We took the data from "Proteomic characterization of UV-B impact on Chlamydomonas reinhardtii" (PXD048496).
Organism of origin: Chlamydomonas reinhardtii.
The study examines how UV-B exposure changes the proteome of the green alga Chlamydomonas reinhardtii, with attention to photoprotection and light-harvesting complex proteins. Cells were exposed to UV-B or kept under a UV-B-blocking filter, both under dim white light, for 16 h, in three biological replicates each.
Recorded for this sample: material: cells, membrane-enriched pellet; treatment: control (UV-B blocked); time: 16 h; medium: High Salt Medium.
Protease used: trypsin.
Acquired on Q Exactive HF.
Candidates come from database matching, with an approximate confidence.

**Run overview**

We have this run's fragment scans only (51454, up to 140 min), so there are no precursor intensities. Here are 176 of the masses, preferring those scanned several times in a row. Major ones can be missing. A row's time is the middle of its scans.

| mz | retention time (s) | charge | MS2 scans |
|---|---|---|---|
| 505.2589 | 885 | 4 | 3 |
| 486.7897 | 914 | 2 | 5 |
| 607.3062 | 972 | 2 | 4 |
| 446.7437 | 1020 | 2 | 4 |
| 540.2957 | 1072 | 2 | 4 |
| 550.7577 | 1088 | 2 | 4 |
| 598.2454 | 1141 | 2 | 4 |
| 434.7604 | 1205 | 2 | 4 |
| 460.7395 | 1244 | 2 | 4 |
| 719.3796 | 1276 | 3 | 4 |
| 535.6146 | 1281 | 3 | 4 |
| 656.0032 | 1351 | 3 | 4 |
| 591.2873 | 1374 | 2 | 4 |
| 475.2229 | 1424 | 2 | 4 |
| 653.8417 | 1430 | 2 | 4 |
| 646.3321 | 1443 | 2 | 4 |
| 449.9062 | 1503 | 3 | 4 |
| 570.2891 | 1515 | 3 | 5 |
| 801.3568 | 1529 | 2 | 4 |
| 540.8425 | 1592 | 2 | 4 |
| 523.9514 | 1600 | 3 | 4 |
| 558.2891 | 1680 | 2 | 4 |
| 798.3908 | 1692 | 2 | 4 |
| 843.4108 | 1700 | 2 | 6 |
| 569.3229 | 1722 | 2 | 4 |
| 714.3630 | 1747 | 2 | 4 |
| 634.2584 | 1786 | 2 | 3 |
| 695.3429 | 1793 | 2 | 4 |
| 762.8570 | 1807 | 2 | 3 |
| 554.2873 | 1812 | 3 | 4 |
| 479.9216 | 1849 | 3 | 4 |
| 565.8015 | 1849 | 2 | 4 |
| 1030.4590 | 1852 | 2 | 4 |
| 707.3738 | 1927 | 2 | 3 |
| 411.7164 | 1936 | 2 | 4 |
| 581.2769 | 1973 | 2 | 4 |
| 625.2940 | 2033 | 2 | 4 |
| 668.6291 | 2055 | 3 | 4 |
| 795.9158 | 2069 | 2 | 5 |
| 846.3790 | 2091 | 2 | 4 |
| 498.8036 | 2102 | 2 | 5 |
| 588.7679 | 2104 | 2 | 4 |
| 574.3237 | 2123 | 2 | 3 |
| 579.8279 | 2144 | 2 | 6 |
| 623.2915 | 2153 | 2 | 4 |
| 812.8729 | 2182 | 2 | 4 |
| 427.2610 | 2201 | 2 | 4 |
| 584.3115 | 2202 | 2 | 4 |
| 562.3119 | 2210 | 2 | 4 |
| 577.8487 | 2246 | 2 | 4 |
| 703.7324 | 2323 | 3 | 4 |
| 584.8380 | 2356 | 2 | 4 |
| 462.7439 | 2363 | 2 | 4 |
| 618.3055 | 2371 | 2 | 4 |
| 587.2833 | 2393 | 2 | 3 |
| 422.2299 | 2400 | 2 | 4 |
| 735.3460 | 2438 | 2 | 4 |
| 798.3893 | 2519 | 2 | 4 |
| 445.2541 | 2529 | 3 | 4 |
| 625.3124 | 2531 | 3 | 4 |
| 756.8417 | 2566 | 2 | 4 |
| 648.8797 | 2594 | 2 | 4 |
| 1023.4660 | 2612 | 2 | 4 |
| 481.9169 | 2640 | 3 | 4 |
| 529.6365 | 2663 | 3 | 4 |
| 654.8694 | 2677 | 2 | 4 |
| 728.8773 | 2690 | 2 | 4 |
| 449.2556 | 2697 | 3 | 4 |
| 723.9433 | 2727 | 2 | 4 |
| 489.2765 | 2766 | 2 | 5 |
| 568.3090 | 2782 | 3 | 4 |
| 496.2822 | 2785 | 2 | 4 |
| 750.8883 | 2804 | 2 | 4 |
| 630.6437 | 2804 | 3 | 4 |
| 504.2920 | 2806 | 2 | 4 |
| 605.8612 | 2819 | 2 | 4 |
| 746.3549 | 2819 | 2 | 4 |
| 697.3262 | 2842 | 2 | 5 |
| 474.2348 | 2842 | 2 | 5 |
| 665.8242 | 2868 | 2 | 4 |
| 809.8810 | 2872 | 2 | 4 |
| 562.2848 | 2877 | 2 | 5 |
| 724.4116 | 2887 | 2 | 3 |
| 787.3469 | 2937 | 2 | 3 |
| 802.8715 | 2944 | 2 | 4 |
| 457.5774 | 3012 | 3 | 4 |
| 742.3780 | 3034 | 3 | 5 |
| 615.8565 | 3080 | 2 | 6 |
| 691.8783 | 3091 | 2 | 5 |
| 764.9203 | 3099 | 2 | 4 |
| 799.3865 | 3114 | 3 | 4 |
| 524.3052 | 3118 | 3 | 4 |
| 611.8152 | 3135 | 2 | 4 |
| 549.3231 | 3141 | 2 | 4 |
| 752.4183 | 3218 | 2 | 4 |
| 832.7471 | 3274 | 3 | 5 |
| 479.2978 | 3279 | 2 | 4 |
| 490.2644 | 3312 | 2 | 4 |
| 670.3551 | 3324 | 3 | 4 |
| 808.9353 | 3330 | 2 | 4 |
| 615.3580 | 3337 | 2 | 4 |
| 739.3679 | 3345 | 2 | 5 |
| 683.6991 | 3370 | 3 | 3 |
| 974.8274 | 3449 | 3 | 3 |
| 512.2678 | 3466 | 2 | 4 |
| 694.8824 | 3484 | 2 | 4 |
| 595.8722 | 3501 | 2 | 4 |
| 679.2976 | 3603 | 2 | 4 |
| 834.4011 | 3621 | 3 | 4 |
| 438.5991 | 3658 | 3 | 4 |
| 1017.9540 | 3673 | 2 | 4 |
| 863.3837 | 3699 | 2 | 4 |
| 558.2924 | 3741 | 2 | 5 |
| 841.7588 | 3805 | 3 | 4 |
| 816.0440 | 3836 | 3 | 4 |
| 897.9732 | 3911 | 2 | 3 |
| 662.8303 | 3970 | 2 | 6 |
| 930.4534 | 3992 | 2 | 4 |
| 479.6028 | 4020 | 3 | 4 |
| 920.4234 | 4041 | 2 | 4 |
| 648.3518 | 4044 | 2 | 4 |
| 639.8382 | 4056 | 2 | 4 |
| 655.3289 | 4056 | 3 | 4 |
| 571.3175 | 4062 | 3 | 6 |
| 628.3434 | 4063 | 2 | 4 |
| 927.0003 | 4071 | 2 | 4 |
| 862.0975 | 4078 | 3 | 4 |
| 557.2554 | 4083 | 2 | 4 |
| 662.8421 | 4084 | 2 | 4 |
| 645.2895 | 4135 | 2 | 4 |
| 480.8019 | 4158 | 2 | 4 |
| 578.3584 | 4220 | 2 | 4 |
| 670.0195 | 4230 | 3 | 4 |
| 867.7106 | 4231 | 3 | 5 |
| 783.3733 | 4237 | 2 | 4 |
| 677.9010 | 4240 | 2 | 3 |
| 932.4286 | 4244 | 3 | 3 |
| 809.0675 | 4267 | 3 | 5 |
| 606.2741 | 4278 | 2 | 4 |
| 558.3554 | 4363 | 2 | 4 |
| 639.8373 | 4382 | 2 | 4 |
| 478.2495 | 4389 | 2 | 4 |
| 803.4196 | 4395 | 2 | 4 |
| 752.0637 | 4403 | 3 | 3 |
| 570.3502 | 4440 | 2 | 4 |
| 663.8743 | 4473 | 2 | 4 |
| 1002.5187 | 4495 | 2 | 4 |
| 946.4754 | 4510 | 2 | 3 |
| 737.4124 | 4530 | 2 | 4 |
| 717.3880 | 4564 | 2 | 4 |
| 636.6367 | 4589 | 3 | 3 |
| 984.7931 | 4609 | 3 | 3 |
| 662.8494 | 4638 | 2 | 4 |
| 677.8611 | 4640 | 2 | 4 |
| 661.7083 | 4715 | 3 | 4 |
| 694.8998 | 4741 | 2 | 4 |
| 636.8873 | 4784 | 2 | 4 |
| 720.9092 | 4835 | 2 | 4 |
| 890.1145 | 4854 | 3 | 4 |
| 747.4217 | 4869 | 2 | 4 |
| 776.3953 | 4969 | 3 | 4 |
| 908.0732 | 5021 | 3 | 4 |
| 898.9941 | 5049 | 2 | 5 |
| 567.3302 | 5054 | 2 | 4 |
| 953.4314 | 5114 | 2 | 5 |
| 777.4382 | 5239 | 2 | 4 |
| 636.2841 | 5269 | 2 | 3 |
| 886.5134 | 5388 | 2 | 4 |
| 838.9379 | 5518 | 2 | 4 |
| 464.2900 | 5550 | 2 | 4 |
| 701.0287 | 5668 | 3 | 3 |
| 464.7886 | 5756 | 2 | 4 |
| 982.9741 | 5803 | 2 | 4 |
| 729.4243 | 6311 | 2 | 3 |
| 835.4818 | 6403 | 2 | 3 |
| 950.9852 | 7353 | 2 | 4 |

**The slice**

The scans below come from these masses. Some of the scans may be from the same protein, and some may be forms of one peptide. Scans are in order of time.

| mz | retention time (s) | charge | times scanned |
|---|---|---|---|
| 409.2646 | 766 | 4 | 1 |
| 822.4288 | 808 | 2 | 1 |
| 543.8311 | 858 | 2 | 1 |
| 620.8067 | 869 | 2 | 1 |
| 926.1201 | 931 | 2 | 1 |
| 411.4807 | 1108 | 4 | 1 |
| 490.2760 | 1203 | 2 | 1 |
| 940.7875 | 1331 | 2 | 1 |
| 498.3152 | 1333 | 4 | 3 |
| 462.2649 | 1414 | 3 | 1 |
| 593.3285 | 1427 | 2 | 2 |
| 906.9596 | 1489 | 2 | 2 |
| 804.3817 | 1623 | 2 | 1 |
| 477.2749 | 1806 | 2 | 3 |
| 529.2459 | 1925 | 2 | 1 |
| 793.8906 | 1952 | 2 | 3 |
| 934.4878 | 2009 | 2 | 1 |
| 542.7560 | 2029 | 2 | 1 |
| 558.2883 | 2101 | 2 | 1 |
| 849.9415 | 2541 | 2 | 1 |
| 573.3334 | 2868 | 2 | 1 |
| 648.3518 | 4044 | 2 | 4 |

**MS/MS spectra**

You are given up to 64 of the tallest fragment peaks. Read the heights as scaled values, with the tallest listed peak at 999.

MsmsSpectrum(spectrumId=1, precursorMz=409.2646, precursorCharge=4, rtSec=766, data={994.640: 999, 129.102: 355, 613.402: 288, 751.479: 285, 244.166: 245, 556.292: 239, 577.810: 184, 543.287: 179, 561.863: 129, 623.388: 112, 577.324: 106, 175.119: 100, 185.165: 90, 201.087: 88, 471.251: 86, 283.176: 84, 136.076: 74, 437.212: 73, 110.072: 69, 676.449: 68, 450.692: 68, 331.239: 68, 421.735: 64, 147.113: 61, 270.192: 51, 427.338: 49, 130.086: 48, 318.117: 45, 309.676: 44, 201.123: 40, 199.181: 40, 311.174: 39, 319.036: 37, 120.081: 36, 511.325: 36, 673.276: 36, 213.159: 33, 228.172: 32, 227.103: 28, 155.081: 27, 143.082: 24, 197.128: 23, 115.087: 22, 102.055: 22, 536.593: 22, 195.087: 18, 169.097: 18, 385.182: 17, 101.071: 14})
Candidate peptides:
* IVAEVKPGKVAGLKPK (confidence 0.90)
Protein: Uncharacterized protein (CHLRE_01g002500v5, A0A2K3E4T1)
Peak assignments: {"immonium E": 102.055, "y1-H2O": 129.102, "y1-NH3": 130.086, "y1": 147.113, "internal PG": 155.081, "a2": 185.165, "internal AE": 201.087, "b2": 213.159, "internal VK": 228.172, "y2": 244.166, "internal KPG": 283.176, "b10²⁺": 511.325, "y6": 613.402, "y10": 994.640}

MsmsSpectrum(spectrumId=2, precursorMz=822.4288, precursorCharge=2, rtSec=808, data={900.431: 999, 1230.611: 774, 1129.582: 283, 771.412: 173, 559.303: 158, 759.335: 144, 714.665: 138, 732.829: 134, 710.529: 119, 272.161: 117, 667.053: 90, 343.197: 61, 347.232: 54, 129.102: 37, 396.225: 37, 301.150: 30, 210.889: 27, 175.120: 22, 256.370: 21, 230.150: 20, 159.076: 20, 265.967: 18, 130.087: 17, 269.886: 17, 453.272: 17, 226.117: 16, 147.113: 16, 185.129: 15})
Candidate peptides:
* SALAATTKPDEPDSLK (confidence 0.99)
Protein: Uncharacterized protein (CHLRE_13g569250v5, A0A2K3CZI4)
Peak assignments: {"y1-H2O": 129.102, "y1-NH3": 130.087, "y1": 147.113, "b2": 159.076, "internal AL": 185.129, "internal TK": 230.150, "b3": 272.161, "b4": 343.197, "y3": 347.232, "b5-H2O": 396.225, "y5": 559.303, "y8": 900.431, "y10": 1129.582, "y11": 1230.611}

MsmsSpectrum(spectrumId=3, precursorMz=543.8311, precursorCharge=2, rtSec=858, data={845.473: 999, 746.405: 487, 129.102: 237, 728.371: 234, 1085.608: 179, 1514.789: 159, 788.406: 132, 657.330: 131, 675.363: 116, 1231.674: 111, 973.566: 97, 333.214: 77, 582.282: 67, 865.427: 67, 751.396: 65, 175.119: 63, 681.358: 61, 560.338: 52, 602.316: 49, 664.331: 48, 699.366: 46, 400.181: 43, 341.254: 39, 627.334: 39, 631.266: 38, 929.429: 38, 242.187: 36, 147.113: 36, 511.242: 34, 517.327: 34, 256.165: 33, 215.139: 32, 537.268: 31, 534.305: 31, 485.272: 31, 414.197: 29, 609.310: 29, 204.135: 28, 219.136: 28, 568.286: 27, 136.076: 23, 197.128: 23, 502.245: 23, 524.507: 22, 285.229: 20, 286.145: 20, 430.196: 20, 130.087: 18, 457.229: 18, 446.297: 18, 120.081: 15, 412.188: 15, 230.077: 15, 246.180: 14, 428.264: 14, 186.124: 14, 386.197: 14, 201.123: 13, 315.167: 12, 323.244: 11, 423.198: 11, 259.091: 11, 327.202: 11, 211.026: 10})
Candidate peptides:
* LKVADNISVK (confidence 0.99)
Protein: Uncharacterized protein (CHLRE_01g002500v5, A0A2K3E4T1)
Peak assignments: {"y1-H2O": 129.102, "y1-NH3": 130.087, "y1": 147.113, "internal IS": 201.123, "internal DN": 230.077, "b2": 242.187, "y2": 246.180, "internal NIS": 315.167, "b3-H2O": 323.244, "y3": 333.214, "b3": 341.254, "internal VADN": 400.181, "internal ADNI": 414.197, "internal DNIS": 430.196, "y4": 446.297, "y5": 560.338, "y6": 675.363, "y7": 746.405, "y8": 845.473, "y9": 973.566}

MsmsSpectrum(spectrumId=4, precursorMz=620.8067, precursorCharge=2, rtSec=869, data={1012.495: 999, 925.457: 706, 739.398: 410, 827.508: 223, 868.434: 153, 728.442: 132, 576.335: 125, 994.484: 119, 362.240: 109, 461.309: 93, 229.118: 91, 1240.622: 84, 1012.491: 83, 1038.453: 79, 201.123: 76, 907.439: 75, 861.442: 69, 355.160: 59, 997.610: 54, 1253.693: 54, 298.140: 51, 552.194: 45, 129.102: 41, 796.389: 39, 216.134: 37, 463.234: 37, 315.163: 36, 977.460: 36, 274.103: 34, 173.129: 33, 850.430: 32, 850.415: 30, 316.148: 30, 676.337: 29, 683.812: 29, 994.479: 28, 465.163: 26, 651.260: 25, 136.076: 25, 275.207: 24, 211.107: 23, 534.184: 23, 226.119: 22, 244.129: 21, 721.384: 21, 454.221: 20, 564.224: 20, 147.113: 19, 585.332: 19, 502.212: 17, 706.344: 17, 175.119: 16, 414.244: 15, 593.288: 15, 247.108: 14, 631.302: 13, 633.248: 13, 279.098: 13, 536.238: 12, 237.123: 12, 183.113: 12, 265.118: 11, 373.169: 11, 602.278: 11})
Candidate peptides:
* [Formyl]-SISGEYDVSKK (confidence 0.90)
Protein: Uncharacterized protein (CHLRE_01g002500v5, A0A2K3E4T1)
Peak assignments: {"y1-H2O": 129.102, "immonium Y": 136.076, "y1": 147.113, "a2": 201.123, "b2-H2O": 211.107, "internal SK": 216.134, "b2": 229.118, "internal SGE": 274.103, "y2": 275.207, "internal YD": 279.098, "b3-H2O": 298.140, "b3": 316.148, "b4-H2O": 355.160, "y3": 362.240, "b4": 373.169, "y4": 461.309, "y8²⁺": 463.234, "internal GEYD": 465.163, "b5": 502.212, "y5": 576.335, "y6-H2O": 721.384, "y6": 739.398, "y7-H2O": 850.430, "y7": 868.434, "y8": 925.457, "y9-H2O": 994.484, "y9": 1012.495}

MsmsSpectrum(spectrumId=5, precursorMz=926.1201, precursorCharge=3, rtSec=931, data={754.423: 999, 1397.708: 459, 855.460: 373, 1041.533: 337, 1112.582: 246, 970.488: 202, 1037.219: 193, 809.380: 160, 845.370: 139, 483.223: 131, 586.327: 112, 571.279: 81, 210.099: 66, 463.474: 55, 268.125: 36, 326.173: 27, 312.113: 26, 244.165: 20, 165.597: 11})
Candidate peptides:
* SVGGAQAPGAGAEPTQPSTAADTPAPTAAAR (confidence 0.90)
Protein: Uncharacterized protein (CHLRE_06g280050v5, A0A2K3DPK1)
Peak assignments: {"b6-NH3": 483.223, "b7": 571.279, "y6": 586.327, "y8": 754.423, "y9": 855.460, "y10": 970.488, "y11": 1041.533, "y12": 1112.582, "y15": 1397.708}

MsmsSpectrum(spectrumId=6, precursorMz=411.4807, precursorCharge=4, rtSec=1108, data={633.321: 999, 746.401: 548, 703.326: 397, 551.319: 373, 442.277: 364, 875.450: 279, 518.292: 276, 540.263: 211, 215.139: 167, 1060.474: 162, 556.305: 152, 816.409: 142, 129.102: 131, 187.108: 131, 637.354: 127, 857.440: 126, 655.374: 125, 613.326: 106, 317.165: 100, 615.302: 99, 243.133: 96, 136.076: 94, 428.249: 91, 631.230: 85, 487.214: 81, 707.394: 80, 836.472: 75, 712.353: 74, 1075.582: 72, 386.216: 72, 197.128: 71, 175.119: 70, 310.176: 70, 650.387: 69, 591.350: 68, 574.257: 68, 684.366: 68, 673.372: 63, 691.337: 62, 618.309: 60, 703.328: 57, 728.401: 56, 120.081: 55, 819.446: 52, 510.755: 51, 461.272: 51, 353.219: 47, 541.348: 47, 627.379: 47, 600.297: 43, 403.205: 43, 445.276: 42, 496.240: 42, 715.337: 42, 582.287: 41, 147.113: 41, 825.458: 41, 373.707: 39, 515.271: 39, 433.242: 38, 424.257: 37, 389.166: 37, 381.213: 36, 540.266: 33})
Candidate peptides:
* AKLDQVIELN[Deamidated]GGKEK (confidence 0.99)
Protein: Uncharacterized protein (CHLRE_01g002500v5, A0A2K3E4T1)
Peak assignments: {"y1-H2O": 129.102, "y1": 147.113, "internal IE-CO": 215.139, "internal IE": 243.133, "y6²⁺": 317.165, "y7²⁺": 373.707, "b4": 428.249, "y4": 461.272, "y5": 518.292, "b5": 556.305, "y6-H2O": 615.302, "a6": 627.379, "y6": 633.321, "b6-H2O": 637.354, "b6": 655.374, "y7-H2O": 728.401, "y7": 746.401, "y8-H2O": 857.440, "y8": 875.450}

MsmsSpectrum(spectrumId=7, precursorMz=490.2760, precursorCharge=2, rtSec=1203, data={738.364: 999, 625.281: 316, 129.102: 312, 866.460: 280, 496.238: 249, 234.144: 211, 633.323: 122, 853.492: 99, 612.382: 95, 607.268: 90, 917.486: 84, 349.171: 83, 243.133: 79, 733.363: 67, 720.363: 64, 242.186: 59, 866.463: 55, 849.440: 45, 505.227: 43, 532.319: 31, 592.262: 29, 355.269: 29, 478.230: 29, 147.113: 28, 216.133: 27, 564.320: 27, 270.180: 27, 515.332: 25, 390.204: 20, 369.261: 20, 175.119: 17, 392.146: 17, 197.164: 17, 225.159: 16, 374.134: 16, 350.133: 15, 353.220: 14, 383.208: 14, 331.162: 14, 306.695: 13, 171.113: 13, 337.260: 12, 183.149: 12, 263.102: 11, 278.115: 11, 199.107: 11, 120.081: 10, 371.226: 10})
Candidate peptides:
* LKLEFDSK (confidence 0.99)
Protein: Uncharacterized protein (CHLRE_01g002500v5, A0A2K3E4T1)
Peak assignments: {"immonium F": 120.081, "y1-H2O": 129.102, "y1": 147.113, "y2-H2O": 216.133, "b2-NH3": 225.159, "y2": 234.144, "b2": 242.186, "internal LE": 243.133, "internal FD": 263.102, "y3-H2O": 331.162, "b3-H2O": 337.260, "y3": 349.171, "internal FDS": 350.133, "internal KLE-H2O": 353.220, "b3": 355.269, "internal KLE": 371.226, "internal EFD-H2O": 374.134, "internal LEF": 390.204, "internal EFD": 392.146, "y4-H2O": 478.230, "y4": 496.238, "internal LEFD": 505.227, "y5-H2O": 607.268, "y5": 625.281, "y6": 738.364, "y7-NH3": 849.440, "y7": 866.463}

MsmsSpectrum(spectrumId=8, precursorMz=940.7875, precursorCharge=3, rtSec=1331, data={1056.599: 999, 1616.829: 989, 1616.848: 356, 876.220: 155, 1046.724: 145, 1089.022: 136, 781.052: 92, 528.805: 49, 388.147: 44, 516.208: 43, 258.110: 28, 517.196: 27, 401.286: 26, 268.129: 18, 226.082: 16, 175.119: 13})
Candidate peptides:
* SGNEQQTTTEQPSTSSTPSVEKDILR (confidence 0.60)
Protein: Uncharacterized protein (CHLRE_03g145207v5, A0A2K3DV90), if the peptide is right
Peak assignments: {"y1": 175.119, "internal EQ": 258.110, "b4": 388.147, "y3": 401.286, "b5": 516.208, "y9²⁺": 528.805, "y9": 1056.599, "y15": 1616.848}

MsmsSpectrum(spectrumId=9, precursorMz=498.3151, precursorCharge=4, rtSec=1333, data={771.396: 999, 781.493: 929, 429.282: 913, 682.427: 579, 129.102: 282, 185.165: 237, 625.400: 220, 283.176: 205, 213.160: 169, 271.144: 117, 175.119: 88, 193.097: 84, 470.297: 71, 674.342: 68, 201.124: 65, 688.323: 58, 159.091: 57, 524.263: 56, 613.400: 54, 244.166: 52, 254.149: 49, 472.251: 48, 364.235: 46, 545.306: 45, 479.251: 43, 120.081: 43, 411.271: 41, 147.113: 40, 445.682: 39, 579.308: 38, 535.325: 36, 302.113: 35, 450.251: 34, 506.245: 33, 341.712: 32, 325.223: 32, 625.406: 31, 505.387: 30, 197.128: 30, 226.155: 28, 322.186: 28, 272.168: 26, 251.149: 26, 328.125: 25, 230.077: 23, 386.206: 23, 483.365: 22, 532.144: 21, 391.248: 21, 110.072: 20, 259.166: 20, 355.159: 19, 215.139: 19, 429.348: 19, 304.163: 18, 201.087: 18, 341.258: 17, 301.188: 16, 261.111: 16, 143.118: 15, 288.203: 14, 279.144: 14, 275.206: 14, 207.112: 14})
Candidate peptides:
* DLKIVAEVKPGKVAGLKPK (confidence 0.35)
Protein: Uncharacterized protein (CHLRE_01g002500v5, A0A2K3E4T1), if the peptide is right
Peak assignments: {"y1-H2O": 129.102, "y1": 147.113, "a2": 201.124, "y2-H2O": 226.155, "y2": 244.166, "b4": 470.297, "y6": 613.400}

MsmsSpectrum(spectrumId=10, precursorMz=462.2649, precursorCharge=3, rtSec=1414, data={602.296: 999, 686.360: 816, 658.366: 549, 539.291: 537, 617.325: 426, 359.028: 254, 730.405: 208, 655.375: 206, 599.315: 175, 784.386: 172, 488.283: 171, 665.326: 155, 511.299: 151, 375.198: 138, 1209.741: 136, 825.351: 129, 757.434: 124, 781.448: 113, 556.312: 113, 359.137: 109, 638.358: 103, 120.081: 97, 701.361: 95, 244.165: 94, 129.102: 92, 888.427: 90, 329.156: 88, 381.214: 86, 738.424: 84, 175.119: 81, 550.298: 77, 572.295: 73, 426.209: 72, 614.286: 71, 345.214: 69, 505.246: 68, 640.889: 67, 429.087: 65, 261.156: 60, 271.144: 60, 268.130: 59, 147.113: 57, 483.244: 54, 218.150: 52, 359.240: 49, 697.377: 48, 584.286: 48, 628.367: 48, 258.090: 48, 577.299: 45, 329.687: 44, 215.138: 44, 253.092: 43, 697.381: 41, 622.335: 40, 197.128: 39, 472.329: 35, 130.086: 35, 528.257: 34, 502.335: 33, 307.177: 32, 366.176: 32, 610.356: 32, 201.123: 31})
Against scan 6, the neutral mass is about 258.12 Da lighter. The peaks in common include scan 6's b5, b6 and y1. Shifted by that mass: that scan's y6 to 375.198 (y4 here), y7 to 488.283 (y5 here), y8 to 617.325 (y6 here).
Candidate peptides:
* AKLDQVIELNGGK (confidence 0.99)
Protein: Uncharacterized protein (CHLRE_01g002500v5, A0A2K3E4T1)
Peak assignments: {"y1-H2O": 129.102, "y1-NH3": 130.086, "y1": 147.113, "y3": 261.156, "y4": 375.198, "y5": 488.283, "b5": 556.312, "y6-H2O": 599.315, "y6": 617.325, "b6": 655.375, "y7": 730.405}
Probable co-eluting peptide: GRDPLFVPC[Carbamidomethyl]TPK, charge 3, m/z 462.91; its peaks: y2 244.165, b3 329.156, y3 345.214, b4 426.209, y4 505.246, b5 539.291, y5 602.296, b6 686.360, y6 701.361

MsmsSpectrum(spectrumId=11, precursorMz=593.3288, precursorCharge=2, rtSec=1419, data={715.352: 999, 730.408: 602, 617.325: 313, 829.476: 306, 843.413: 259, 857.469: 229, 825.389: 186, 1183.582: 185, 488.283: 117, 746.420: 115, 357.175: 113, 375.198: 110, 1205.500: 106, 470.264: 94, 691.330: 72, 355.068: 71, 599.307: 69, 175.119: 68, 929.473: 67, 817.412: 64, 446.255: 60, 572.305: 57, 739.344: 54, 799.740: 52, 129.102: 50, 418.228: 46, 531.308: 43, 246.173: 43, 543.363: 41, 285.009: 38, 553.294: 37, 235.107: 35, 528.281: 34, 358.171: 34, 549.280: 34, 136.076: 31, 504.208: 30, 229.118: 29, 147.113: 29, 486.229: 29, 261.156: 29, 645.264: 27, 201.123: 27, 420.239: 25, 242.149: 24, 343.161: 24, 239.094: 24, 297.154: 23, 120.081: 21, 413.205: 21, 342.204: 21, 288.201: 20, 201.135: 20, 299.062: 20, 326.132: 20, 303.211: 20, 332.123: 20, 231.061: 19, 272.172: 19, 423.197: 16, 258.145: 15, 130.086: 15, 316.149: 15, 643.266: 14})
Relative to scan 10, this peptide measures about 199.13 Da lighter. Recurring here: scan 10's y1, y3, y4, y5, y6 and y7. Moved by the same mass: that scan's b5 to 357.175 (b3 here).
Candidate peptides:
* LDQVIELNGGK (confidence 0.99)
Protein: Uncharacterized protein (CHLRE_01g002500v5, A0A2K3E4T1)
Peak assignments: {"y1-H2O": 129.102, "y1-NH3": 130.086, "y1": 147.113, "a2": 201.123, "b2": 229.118, "y3": 261.156, "internal VIE": 342.204, "internal DQV": 343.161, "b3": 357.175, "y4-NH3": 358.171, "y4": 375.198, "y9-H2O²⁺": 470.264, "y5": 488.283, "y6": 617.325, "y7": 730.408, "y8": 829.476}

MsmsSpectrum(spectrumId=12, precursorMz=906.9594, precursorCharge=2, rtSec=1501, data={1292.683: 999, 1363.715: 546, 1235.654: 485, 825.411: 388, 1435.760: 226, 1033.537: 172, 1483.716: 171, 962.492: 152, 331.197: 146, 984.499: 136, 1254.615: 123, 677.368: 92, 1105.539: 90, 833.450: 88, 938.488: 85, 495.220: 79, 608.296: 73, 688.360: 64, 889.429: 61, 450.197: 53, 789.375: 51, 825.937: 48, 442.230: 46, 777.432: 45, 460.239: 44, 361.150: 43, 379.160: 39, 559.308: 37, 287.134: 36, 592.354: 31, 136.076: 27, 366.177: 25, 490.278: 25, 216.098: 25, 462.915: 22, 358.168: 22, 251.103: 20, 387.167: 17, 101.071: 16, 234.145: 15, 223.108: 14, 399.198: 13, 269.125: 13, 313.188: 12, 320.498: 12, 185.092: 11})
Candidate peptides:
* YSQAAGPSLIHEVEPSK (confidence 0.99)
Protein: Uncharacterized protein (CHLRE_01g002500v5, A0A2K3E4T1)
Peak assignments: {"immonium Q": 101.071, "immonium Y": 136.076, "internal PS": 185.092, "internal SQ": 216.098, "a2": 223.108, "y2": 234.145, "b2": 251.103, "internal SQA-H2O": 269.125, "internal SQA": 287.134, "y3-H2O": 313.188, "y3": 331.197, "b3-H2O": 361.150, "internal HEV": 366.177, "b3": 379.160, "y4-H2O": 442.230, "b4": 450.197, "y4": 460.239, "internal HEVE": 495.220, "y5": 559.308, "y6": 688.360, "y7": 825.411, "y8": 938.488, "y11": 1235.654, "b12": 1254.615, "y12": 1292.683, "y13": 1363.715}

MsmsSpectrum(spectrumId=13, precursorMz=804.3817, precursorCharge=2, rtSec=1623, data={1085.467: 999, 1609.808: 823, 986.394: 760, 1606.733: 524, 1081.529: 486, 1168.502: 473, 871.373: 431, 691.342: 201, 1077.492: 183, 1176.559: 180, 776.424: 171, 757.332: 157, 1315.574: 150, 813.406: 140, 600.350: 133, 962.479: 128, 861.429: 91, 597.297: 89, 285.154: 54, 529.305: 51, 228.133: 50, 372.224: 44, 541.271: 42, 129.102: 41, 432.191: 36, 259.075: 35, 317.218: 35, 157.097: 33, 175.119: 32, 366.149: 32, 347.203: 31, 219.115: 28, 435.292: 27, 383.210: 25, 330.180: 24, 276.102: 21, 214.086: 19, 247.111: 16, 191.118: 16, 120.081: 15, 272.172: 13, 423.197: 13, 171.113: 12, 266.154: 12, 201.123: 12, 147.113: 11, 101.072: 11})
Candidate peptides:
* GVQM[Oxidation]VDTTC[Carbamidomethyl]PWVAK (confidence 0.90)
Protein: 4-hydroxy-3-methylbut-2-enyl diphosphate reductase (CHLRE_08g372950v5, A8JEV9)
Peak assignments: {"immonium Q": 101.072, "a2": 129.102, "y1": 147.113, "b2": 157.097, "y2-NH3": 201.123, "b3": 285.154, "y3": 317.218, "b4": 432.191, "y5": 600.350, "y7": 861.429, "y8": 962.479}
Probable co-eluting peptide: GVAFM[Oxidation]VDNC[Carbamidomethyl]SYTAR, charge 2, m/z 803.85; its peaks: y1 175.119, b3 228.133, y3 347.203, y5 597.297, y6 757.332, y7 871.373, y8 986.394, y9 1085.467

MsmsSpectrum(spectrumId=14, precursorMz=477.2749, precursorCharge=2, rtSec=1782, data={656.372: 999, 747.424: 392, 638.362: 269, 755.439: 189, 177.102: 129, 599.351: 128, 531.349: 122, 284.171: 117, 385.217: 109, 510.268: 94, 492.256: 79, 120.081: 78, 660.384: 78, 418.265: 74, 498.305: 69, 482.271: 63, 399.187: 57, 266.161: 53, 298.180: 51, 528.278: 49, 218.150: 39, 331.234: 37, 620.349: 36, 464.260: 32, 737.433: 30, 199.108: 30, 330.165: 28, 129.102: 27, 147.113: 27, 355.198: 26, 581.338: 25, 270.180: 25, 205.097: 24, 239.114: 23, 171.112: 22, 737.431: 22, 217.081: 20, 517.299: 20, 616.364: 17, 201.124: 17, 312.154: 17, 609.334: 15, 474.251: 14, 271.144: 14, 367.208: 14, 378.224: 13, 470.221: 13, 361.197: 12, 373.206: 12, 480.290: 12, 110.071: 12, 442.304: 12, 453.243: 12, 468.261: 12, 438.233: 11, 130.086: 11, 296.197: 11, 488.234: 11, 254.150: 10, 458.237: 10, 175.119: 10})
Candidate peptides:
* [Formyl]-GLVGTLTHK (confidence 0.90)
Protein: Uncharacterized protein (CHLRE_01g002500v5, A0A2K3E4T1)
Peak assignments: {"immonium H": 110.071, "y1-H2O": 129.102, "y1-NH3": 130.086, "y1": 147.113, "a2": 171.112, "b2": 199.108, "internal TH": 239.114, "y2-H2O": 266.161, "a3": 270.180, "y2": 284.171, "b4": 355.198, "y3-H2O": 367.208, "internal GTLT": 373.206, "y7²⁺": 378.224, "y3": 385.217, "b5-H2O": 438.233, "internal TLTH": 453.243, "y4-H2O": 480.290, "y4": 498.305, "y5-H2O": 581.338, "y5": 599.351, "y6-H2O": 638.362, "y6": 656.372, "y7-H2O": 737.431, "y7": 755.439}

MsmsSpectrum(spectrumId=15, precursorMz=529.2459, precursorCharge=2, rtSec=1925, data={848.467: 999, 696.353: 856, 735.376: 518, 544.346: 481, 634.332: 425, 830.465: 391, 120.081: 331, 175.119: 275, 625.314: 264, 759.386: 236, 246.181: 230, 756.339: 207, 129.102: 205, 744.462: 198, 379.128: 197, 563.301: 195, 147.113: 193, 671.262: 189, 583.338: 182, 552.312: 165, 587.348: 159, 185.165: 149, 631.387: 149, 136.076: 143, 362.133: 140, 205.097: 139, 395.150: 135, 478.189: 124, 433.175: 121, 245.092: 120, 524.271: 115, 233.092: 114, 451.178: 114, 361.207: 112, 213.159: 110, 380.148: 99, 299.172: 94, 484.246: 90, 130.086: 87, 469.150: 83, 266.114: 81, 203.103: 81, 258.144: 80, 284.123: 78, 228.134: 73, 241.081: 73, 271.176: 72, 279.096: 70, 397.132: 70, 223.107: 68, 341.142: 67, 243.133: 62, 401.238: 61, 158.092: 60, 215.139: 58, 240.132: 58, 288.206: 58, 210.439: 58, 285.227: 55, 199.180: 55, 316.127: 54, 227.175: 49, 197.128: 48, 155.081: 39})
Candidate peptides:
* [Formyl]-GFEATYDVK (confidence 0.85)
Protein: Uncharacterized protein (CHLRE_01g002500v5, A0A2K3E4T1)
Peak assignments: {"immonium F": 120.081, "y1-H2O": 129.102, "y1-NH3": 130.086, "immonium Y": 136.076, "y1": 147.113, "a2": 205.097, "b2": 233.092, "y2": 246.181, "y3": 361.207, "b3": 362.133, "b4": 433.175, "internal ATYD": 451.178, "y4": 524.271, "y5": 625.314, "y6": 696.353}

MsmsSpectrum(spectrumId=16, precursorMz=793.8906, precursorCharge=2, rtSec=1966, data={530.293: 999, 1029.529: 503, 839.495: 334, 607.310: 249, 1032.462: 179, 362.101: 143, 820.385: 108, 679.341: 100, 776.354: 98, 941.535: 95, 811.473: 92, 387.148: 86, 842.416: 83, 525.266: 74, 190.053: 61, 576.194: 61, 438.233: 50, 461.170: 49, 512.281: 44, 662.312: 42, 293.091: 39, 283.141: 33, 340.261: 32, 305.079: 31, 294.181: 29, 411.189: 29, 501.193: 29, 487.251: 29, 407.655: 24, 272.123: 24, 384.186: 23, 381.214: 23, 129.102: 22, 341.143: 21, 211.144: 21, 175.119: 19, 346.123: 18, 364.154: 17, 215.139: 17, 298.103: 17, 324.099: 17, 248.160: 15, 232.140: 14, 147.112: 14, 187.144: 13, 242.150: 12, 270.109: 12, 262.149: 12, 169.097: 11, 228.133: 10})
Candidate peptides:
* [Acetyl]-M[Oxidation]DGVDATPLVPGQTK (confidence 0.99)
Protein: Ribosome production factor 2 homolog (CHLRE_03g197000v5, A8IWU0)
Peak assignments: {"y1-H2O": 129.102, "y1": 147.112, "b1": 190.053, "internal PL": 211.144, "y2": 248.160, "internal DGV": 272.123, "internal PGQ": 283.141, "b3-CH4SO": 298.103, "b2": 305.079, "b3": 362.101, "internal PGQT": 384.186, "internal DGVD": 387.148, "b4": 461.170, "y5-H2O": 512.281, "y5": 530.293, "b5": 576.194, "y8": 839.495}

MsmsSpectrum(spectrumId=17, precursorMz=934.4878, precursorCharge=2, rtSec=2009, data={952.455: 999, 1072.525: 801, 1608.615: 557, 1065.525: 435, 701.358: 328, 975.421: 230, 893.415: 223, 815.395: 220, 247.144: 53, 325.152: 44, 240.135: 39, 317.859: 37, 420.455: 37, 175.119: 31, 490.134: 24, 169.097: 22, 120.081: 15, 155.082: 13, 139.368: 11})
Candidate peptides:
* VFVTNEIIHNPEVNSR (confidence 0.90)
Protein: 4-hydroxy-3-methylbut-2-enyl diphosphate reductase (CHLRE_08g372950v5, A8JEV9)
Peak assignments: {"immonium F": 120.081, "y1": 175.119, "b2": 247.144, "y6": 701.358, "y7": 815.395, "y8": 952.455, "y9": 1065.525}

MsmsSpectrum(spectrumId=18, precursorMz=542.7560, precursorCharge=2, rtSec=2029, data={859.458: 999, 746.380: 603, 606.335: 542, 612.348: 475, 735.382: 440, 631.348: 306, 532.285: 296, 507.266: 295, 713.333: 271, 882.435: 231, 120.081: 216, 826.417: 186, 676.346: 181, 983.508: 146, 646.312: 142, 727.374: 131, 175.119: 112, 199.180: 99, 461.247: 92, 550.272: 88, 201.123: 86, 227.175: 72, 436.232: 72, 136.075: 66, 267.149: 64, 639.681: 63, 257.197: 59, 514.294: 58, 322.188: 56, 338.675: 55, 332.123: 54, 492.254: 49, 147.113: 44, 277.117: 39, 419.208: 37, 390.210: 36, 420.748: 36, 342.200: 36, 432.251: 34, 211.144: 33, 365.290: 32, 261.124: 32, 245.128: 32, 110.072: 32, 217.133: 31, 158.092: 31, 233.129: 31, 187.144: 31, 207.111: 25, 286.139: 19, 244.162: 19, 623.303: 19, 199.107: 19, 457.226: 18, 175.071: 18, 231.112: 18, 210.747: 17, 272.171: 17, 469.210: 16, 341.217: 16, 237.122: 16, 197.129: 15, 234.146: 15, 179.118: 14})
Candidate peptides:
* DSFEVAFNR (confidence 0.98)
Protein: Signal recognition particle subunit SRP72 (CHLRE_03g182500v5, A8JH66)
Peak assignments: {"immonium F": 120.081, "y1-NH3": 158.092, "a2": 175.071, "y1": 175.119, "b3-H2O": 332.123, "y3-NH3": 419.208, "y3": 436.232, "y4": 507.266, "y5": 606.335, "y6": 735.382, "y7": 882.435}
Probable co-eluting peptide: ILLDVAAASGR, charge 2, m/z 543.32; its peaks: b2 227.175, y4 390.210, y5 461.247, y6 532.285, y7 631.348, y8 746.380, y9 859.458

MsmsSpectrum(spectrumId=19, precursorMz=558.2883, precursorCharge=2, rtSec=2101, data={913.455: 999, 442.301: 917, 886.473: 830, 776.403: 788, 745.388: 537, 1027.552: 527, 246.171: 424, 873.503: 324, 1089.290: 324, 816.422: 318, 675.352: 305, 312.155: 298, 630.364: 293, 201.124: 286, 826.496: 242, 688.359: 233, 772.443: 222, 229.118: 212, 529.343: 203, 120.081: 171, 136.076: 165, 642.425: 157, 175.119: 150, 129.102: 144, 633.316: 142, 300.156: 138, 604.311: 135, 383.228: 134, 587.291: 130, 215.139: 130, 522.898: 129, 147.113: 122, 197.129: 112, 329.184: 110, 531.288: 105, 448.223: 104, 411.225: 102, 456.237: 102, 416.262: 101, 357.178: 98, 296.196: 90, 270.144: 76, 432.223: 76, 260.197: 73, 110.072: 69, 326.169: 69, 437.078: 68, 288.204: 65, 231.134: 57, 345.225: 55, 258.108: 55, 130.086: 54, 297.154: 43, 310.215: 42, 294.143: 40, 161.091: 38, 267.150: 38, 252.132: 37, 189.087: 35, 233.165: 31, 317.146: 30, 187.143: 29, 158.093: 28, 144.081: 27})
Candidate peptides:
* DLAADVVADAR (confidence 0.99)
Protein: Pyruvate kinase (CHLRE_05g234700v5, A0A2K3DST4)
Peak assignments: {"y1-NH3": 158.093, "y1": 175.119, "a2": 201.124, "b2": 229.118, "b3": 300.156, "y4": 432.223, "y5": 531.288, "y6": 630.364, "y7": 745.388, "y8": 816.422}

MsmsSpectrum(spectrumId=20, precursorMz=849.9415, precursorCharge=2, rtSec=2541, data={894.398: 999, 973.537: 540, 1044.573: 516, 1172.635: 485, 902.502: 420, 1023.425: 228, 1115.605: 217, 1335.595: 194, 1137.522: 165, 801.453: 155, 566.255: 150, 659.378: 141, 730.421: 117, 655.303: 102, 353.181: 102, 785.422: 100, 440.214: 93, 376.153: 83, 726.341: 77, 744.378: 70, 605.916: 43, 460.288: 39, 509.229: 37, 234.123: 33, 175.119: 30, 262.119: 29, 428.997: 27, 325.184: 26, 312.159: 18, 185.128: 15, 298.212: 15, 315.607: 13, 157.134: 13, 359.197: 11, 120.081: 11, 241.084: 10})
Candidate peptides:
* [Gln->pyro-Glu]-QLQSSGAAATAAGAATLAR (confidence 0.99)
Protein: Signal recognition particle subunit SRP72 (CHLRE_03g182500v5, A8JH66)
Peak assignments: {"internal LA-CO": 157.134, "y1": 175.119, "internal LA": 185.128, "a3": 325.184, "b3": 353.181, "b4": 440.214, "y4": 460.288, "b5-H2O": 509.229, "b6-H2O": 566.255, "b7": 655.303, "y7": 659.378, "b8": 726.341, "y8": 730.421, "y18-H2O²⁺": 785.422, "y9": 801.453, "y10": 902.502, "y11": 973.537, "y12": 1044.573, "y13": 1115.605, "y14": 1172.635}

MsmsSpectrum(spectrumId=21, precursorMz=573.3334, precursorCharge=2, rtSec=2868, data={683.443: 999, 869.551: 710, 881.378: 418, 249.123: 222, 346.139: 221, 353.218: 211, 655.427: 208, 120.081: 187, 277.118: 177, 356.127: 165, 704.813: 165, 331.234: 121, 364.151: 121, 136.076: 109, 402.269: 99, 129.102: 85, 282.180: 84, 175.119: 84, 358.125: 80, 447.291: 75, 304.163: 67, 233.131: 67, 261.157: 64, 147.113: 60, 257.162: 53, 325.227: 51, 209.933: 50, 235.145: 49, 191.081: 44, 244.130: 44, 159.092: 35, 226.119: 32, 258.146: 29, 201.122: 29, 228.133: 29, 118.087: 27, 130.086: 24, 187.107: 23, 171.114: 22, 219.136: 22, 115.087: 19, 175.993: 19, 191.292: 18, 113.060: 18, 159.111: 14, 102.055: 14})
Candidate peptides:
* FESVPALALAK (confidence 0.99)
Protein: Ribosome production factor 2 homolog (CHLRE_03g197000v5, A8IWU0)
Peak assignments: {"immonium E": 102.055, "immonium F": 120.081, "y1-H2O": 129.102, "y1-NH3": 130.086, "y1": 147.113, "internal SV-CO": 159.111, "internal SV": 187.107, "y2-NH3": 201.122, "a2": 249.123, "b2": 277.118, "internal PAL": 282.180, "y3": 331.234, "b3-H2O": 346.139, "internal PALA": 353.218, "b3": 364.151, "y4": 402.269, "y7": 683.443, "y9": 869.551}

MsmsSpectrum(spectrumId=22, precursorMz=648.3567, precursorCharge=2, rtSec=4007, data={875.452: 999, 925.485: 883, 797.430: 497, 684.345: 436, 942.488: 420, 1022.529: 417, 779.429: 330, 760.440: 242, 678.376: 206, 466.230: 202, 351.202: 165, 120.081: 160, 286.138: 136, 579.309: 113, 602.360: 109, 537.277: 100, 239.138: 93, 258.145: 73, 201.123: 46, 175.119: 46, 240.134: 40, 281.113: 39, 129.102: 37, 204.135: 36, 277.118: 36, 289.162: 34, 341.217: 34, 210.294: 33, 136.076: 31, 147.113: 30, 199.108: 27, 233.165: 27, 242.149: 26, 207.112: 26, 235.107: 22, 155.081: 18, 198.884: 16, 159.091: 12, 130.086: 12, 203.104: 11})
Candidate peptides:
* LGSIQIFQFSR (confidence 0.98)
Protein: Uncharacterized protein (CHLRE_06g280050v5, A0A2K3DPK1)
Peak assignments: {"immonium F": 120.081, "y1": 175.119, "internal SI": 201.123, "internal FS-CO": 207.112, "internal FS": 235.107, "b3-H2O": 240.134, "internal IQ": 242.149, "b3": 258.145, "y4": 537.277, "y5": 684.345, "y6": 797.430, "y7": 925.485}

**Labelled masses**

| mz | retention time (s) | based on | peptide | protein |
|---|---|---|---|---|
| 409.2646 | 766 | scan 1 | IVAEVKPGKVAGLKPK | Uncharacterized protein (A0A2K3E4T1) |
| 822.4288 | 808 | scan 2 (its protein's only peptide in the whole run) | SALAATTKPDEPDSLK | Uncharacterized protein (A0A2K3CZI4) (rests on one peptide) |
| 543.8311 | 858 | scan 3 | LKVADNISVK | Uncharacterized protein (A0A2K3E4T1) |
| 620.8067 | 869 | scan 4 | [Formyl]-SISGEYDVSKK | Uncharacterized protein (A0A2K3E4T1) |
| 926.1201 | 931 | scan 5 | SVGGAQAPGAGAEPTQPSTAADTPAPTAAAR | Uncharacterized protein (A0A2K3DPK1) |
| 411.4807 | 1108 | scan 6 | AKLDQVIELN[Deamidated]GGKEK | Uncharacterized protein (A0A2K3E4T1) |
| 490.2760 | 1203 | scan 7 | LKLEFDSK | Uncharacterized protein (A0A2K3E4T1) |
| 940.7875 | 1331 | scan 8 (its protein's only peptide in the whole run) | SGNEQQTTTEQPSTSSTPSVEKDILR (uncertain) | Uncharacterized protein (A0A2K3DV90), if the peptide is right (rests on one peptide) |
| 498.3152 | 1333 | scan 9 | DLKIVAEVKPGKVAGLKPK (only a guess) | Uncharacterized protein (A0A2K3E4T1), if the peptide is right |
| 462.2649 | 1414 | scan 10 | AKLDQVIELNGGK | Uncharacterized protein (A0A2K3E4T1) |
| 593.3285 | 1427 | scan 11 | LDQVIELNGGK | Uncharacterized protein (A0A2K3E4T1) |
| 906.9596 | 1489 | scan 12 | YSQAAGPSLIHEVEPSK | Uncharacterized protein (A0A2K3E4T1) |
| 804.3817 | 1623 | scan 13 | GVQM[Oxidation]VDTTC[Carbamidomethyl]PWVAK | 4-hydroxy-3-methylbut-2-enyl diphosphate reductase (A8JEV9) |
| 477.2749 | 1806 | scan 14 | [Formyl]-GLVGTLTHK | Uncharacterized protein (A0A2K3E4T1) |
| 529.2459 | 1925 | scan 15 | [Formyl]-GFEATYDVK | Uncharacterized protein (A0A2K3E4T1) |
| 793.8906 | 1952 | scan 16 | [Acetyl]-M[Oxidation]DGVDATPLVPGQTK | Ribosome production factor 2 homolog (A8IWU0) |
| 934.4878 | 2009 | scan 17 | VFVTNEIIHNPEVNSR | 4-hydroxy-3-methylbut-2-enyl diphosphate reductase (A8JEV9) |
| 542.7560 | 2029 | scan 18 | DSFEVAFNR | Signal recognition particle subunit SRP72 (A8JH66) |
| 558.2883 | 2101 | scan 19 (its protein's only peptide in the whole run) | DLAADVVADAR | Pyruvate kinase (A0A2K3DST4) (rests on one peptide) |
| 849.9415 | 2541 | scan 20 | [Gln->pyro-Glu]-QLQSSGAAATAAGAATLAR | Signal recognition particle subunit SRP72 (A8JH66) |
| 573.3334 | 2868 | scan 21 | FESVPALALAK | Ribosome production factor 2 homolog (A8IWU0) |
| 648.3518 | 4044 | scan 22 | LGSIQIFQFSR | Uncharacterized protein (A0A2K3DPK1) |

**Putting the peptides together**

- Scans 1, 3, 4, 6, 7, 10, 11, 12, 14 and 15: 10 peptides of Uncharacterized protein (CHLRE_01g002500v5, A0A2K3E4T1). These scans cover residues 5-15, 23-32, 50-58, 121-143, 148-156, 169-185 and 202-217 of its 243 residues. Scan 9 may belong here too.
- Scans 5 and 22: 2 peptides of Uncharacterized protein (CHLRE_06g280050v5, A0A2K3DPK1). These scans cover residues 626-636 and 1599-1629 of its 1861 residues.
- Scans 13 and 17: 2 peptides of 4-hydroxy-3-methylbut-2-enyl diphosphate reductase (CHLRE_08g372950v5, A8JEV9). These scans cover residues 132-147 and 193-206 of its 465 residues.
- Scans 16 and 21: 2 peptides of Ribosome production factor 2 homolog (CHLRE_03g197000v5, A8IWU0). These scans cover residues 1-15 and 164-174 of its 330 residues.
- Scans 18 and 20: 2 peptides of Signal recognition particle subunit SRP72 (CHLRE_03g182500v5, A8JH66). These scans cover residues 179-187 and 548-566 of its 746 residues.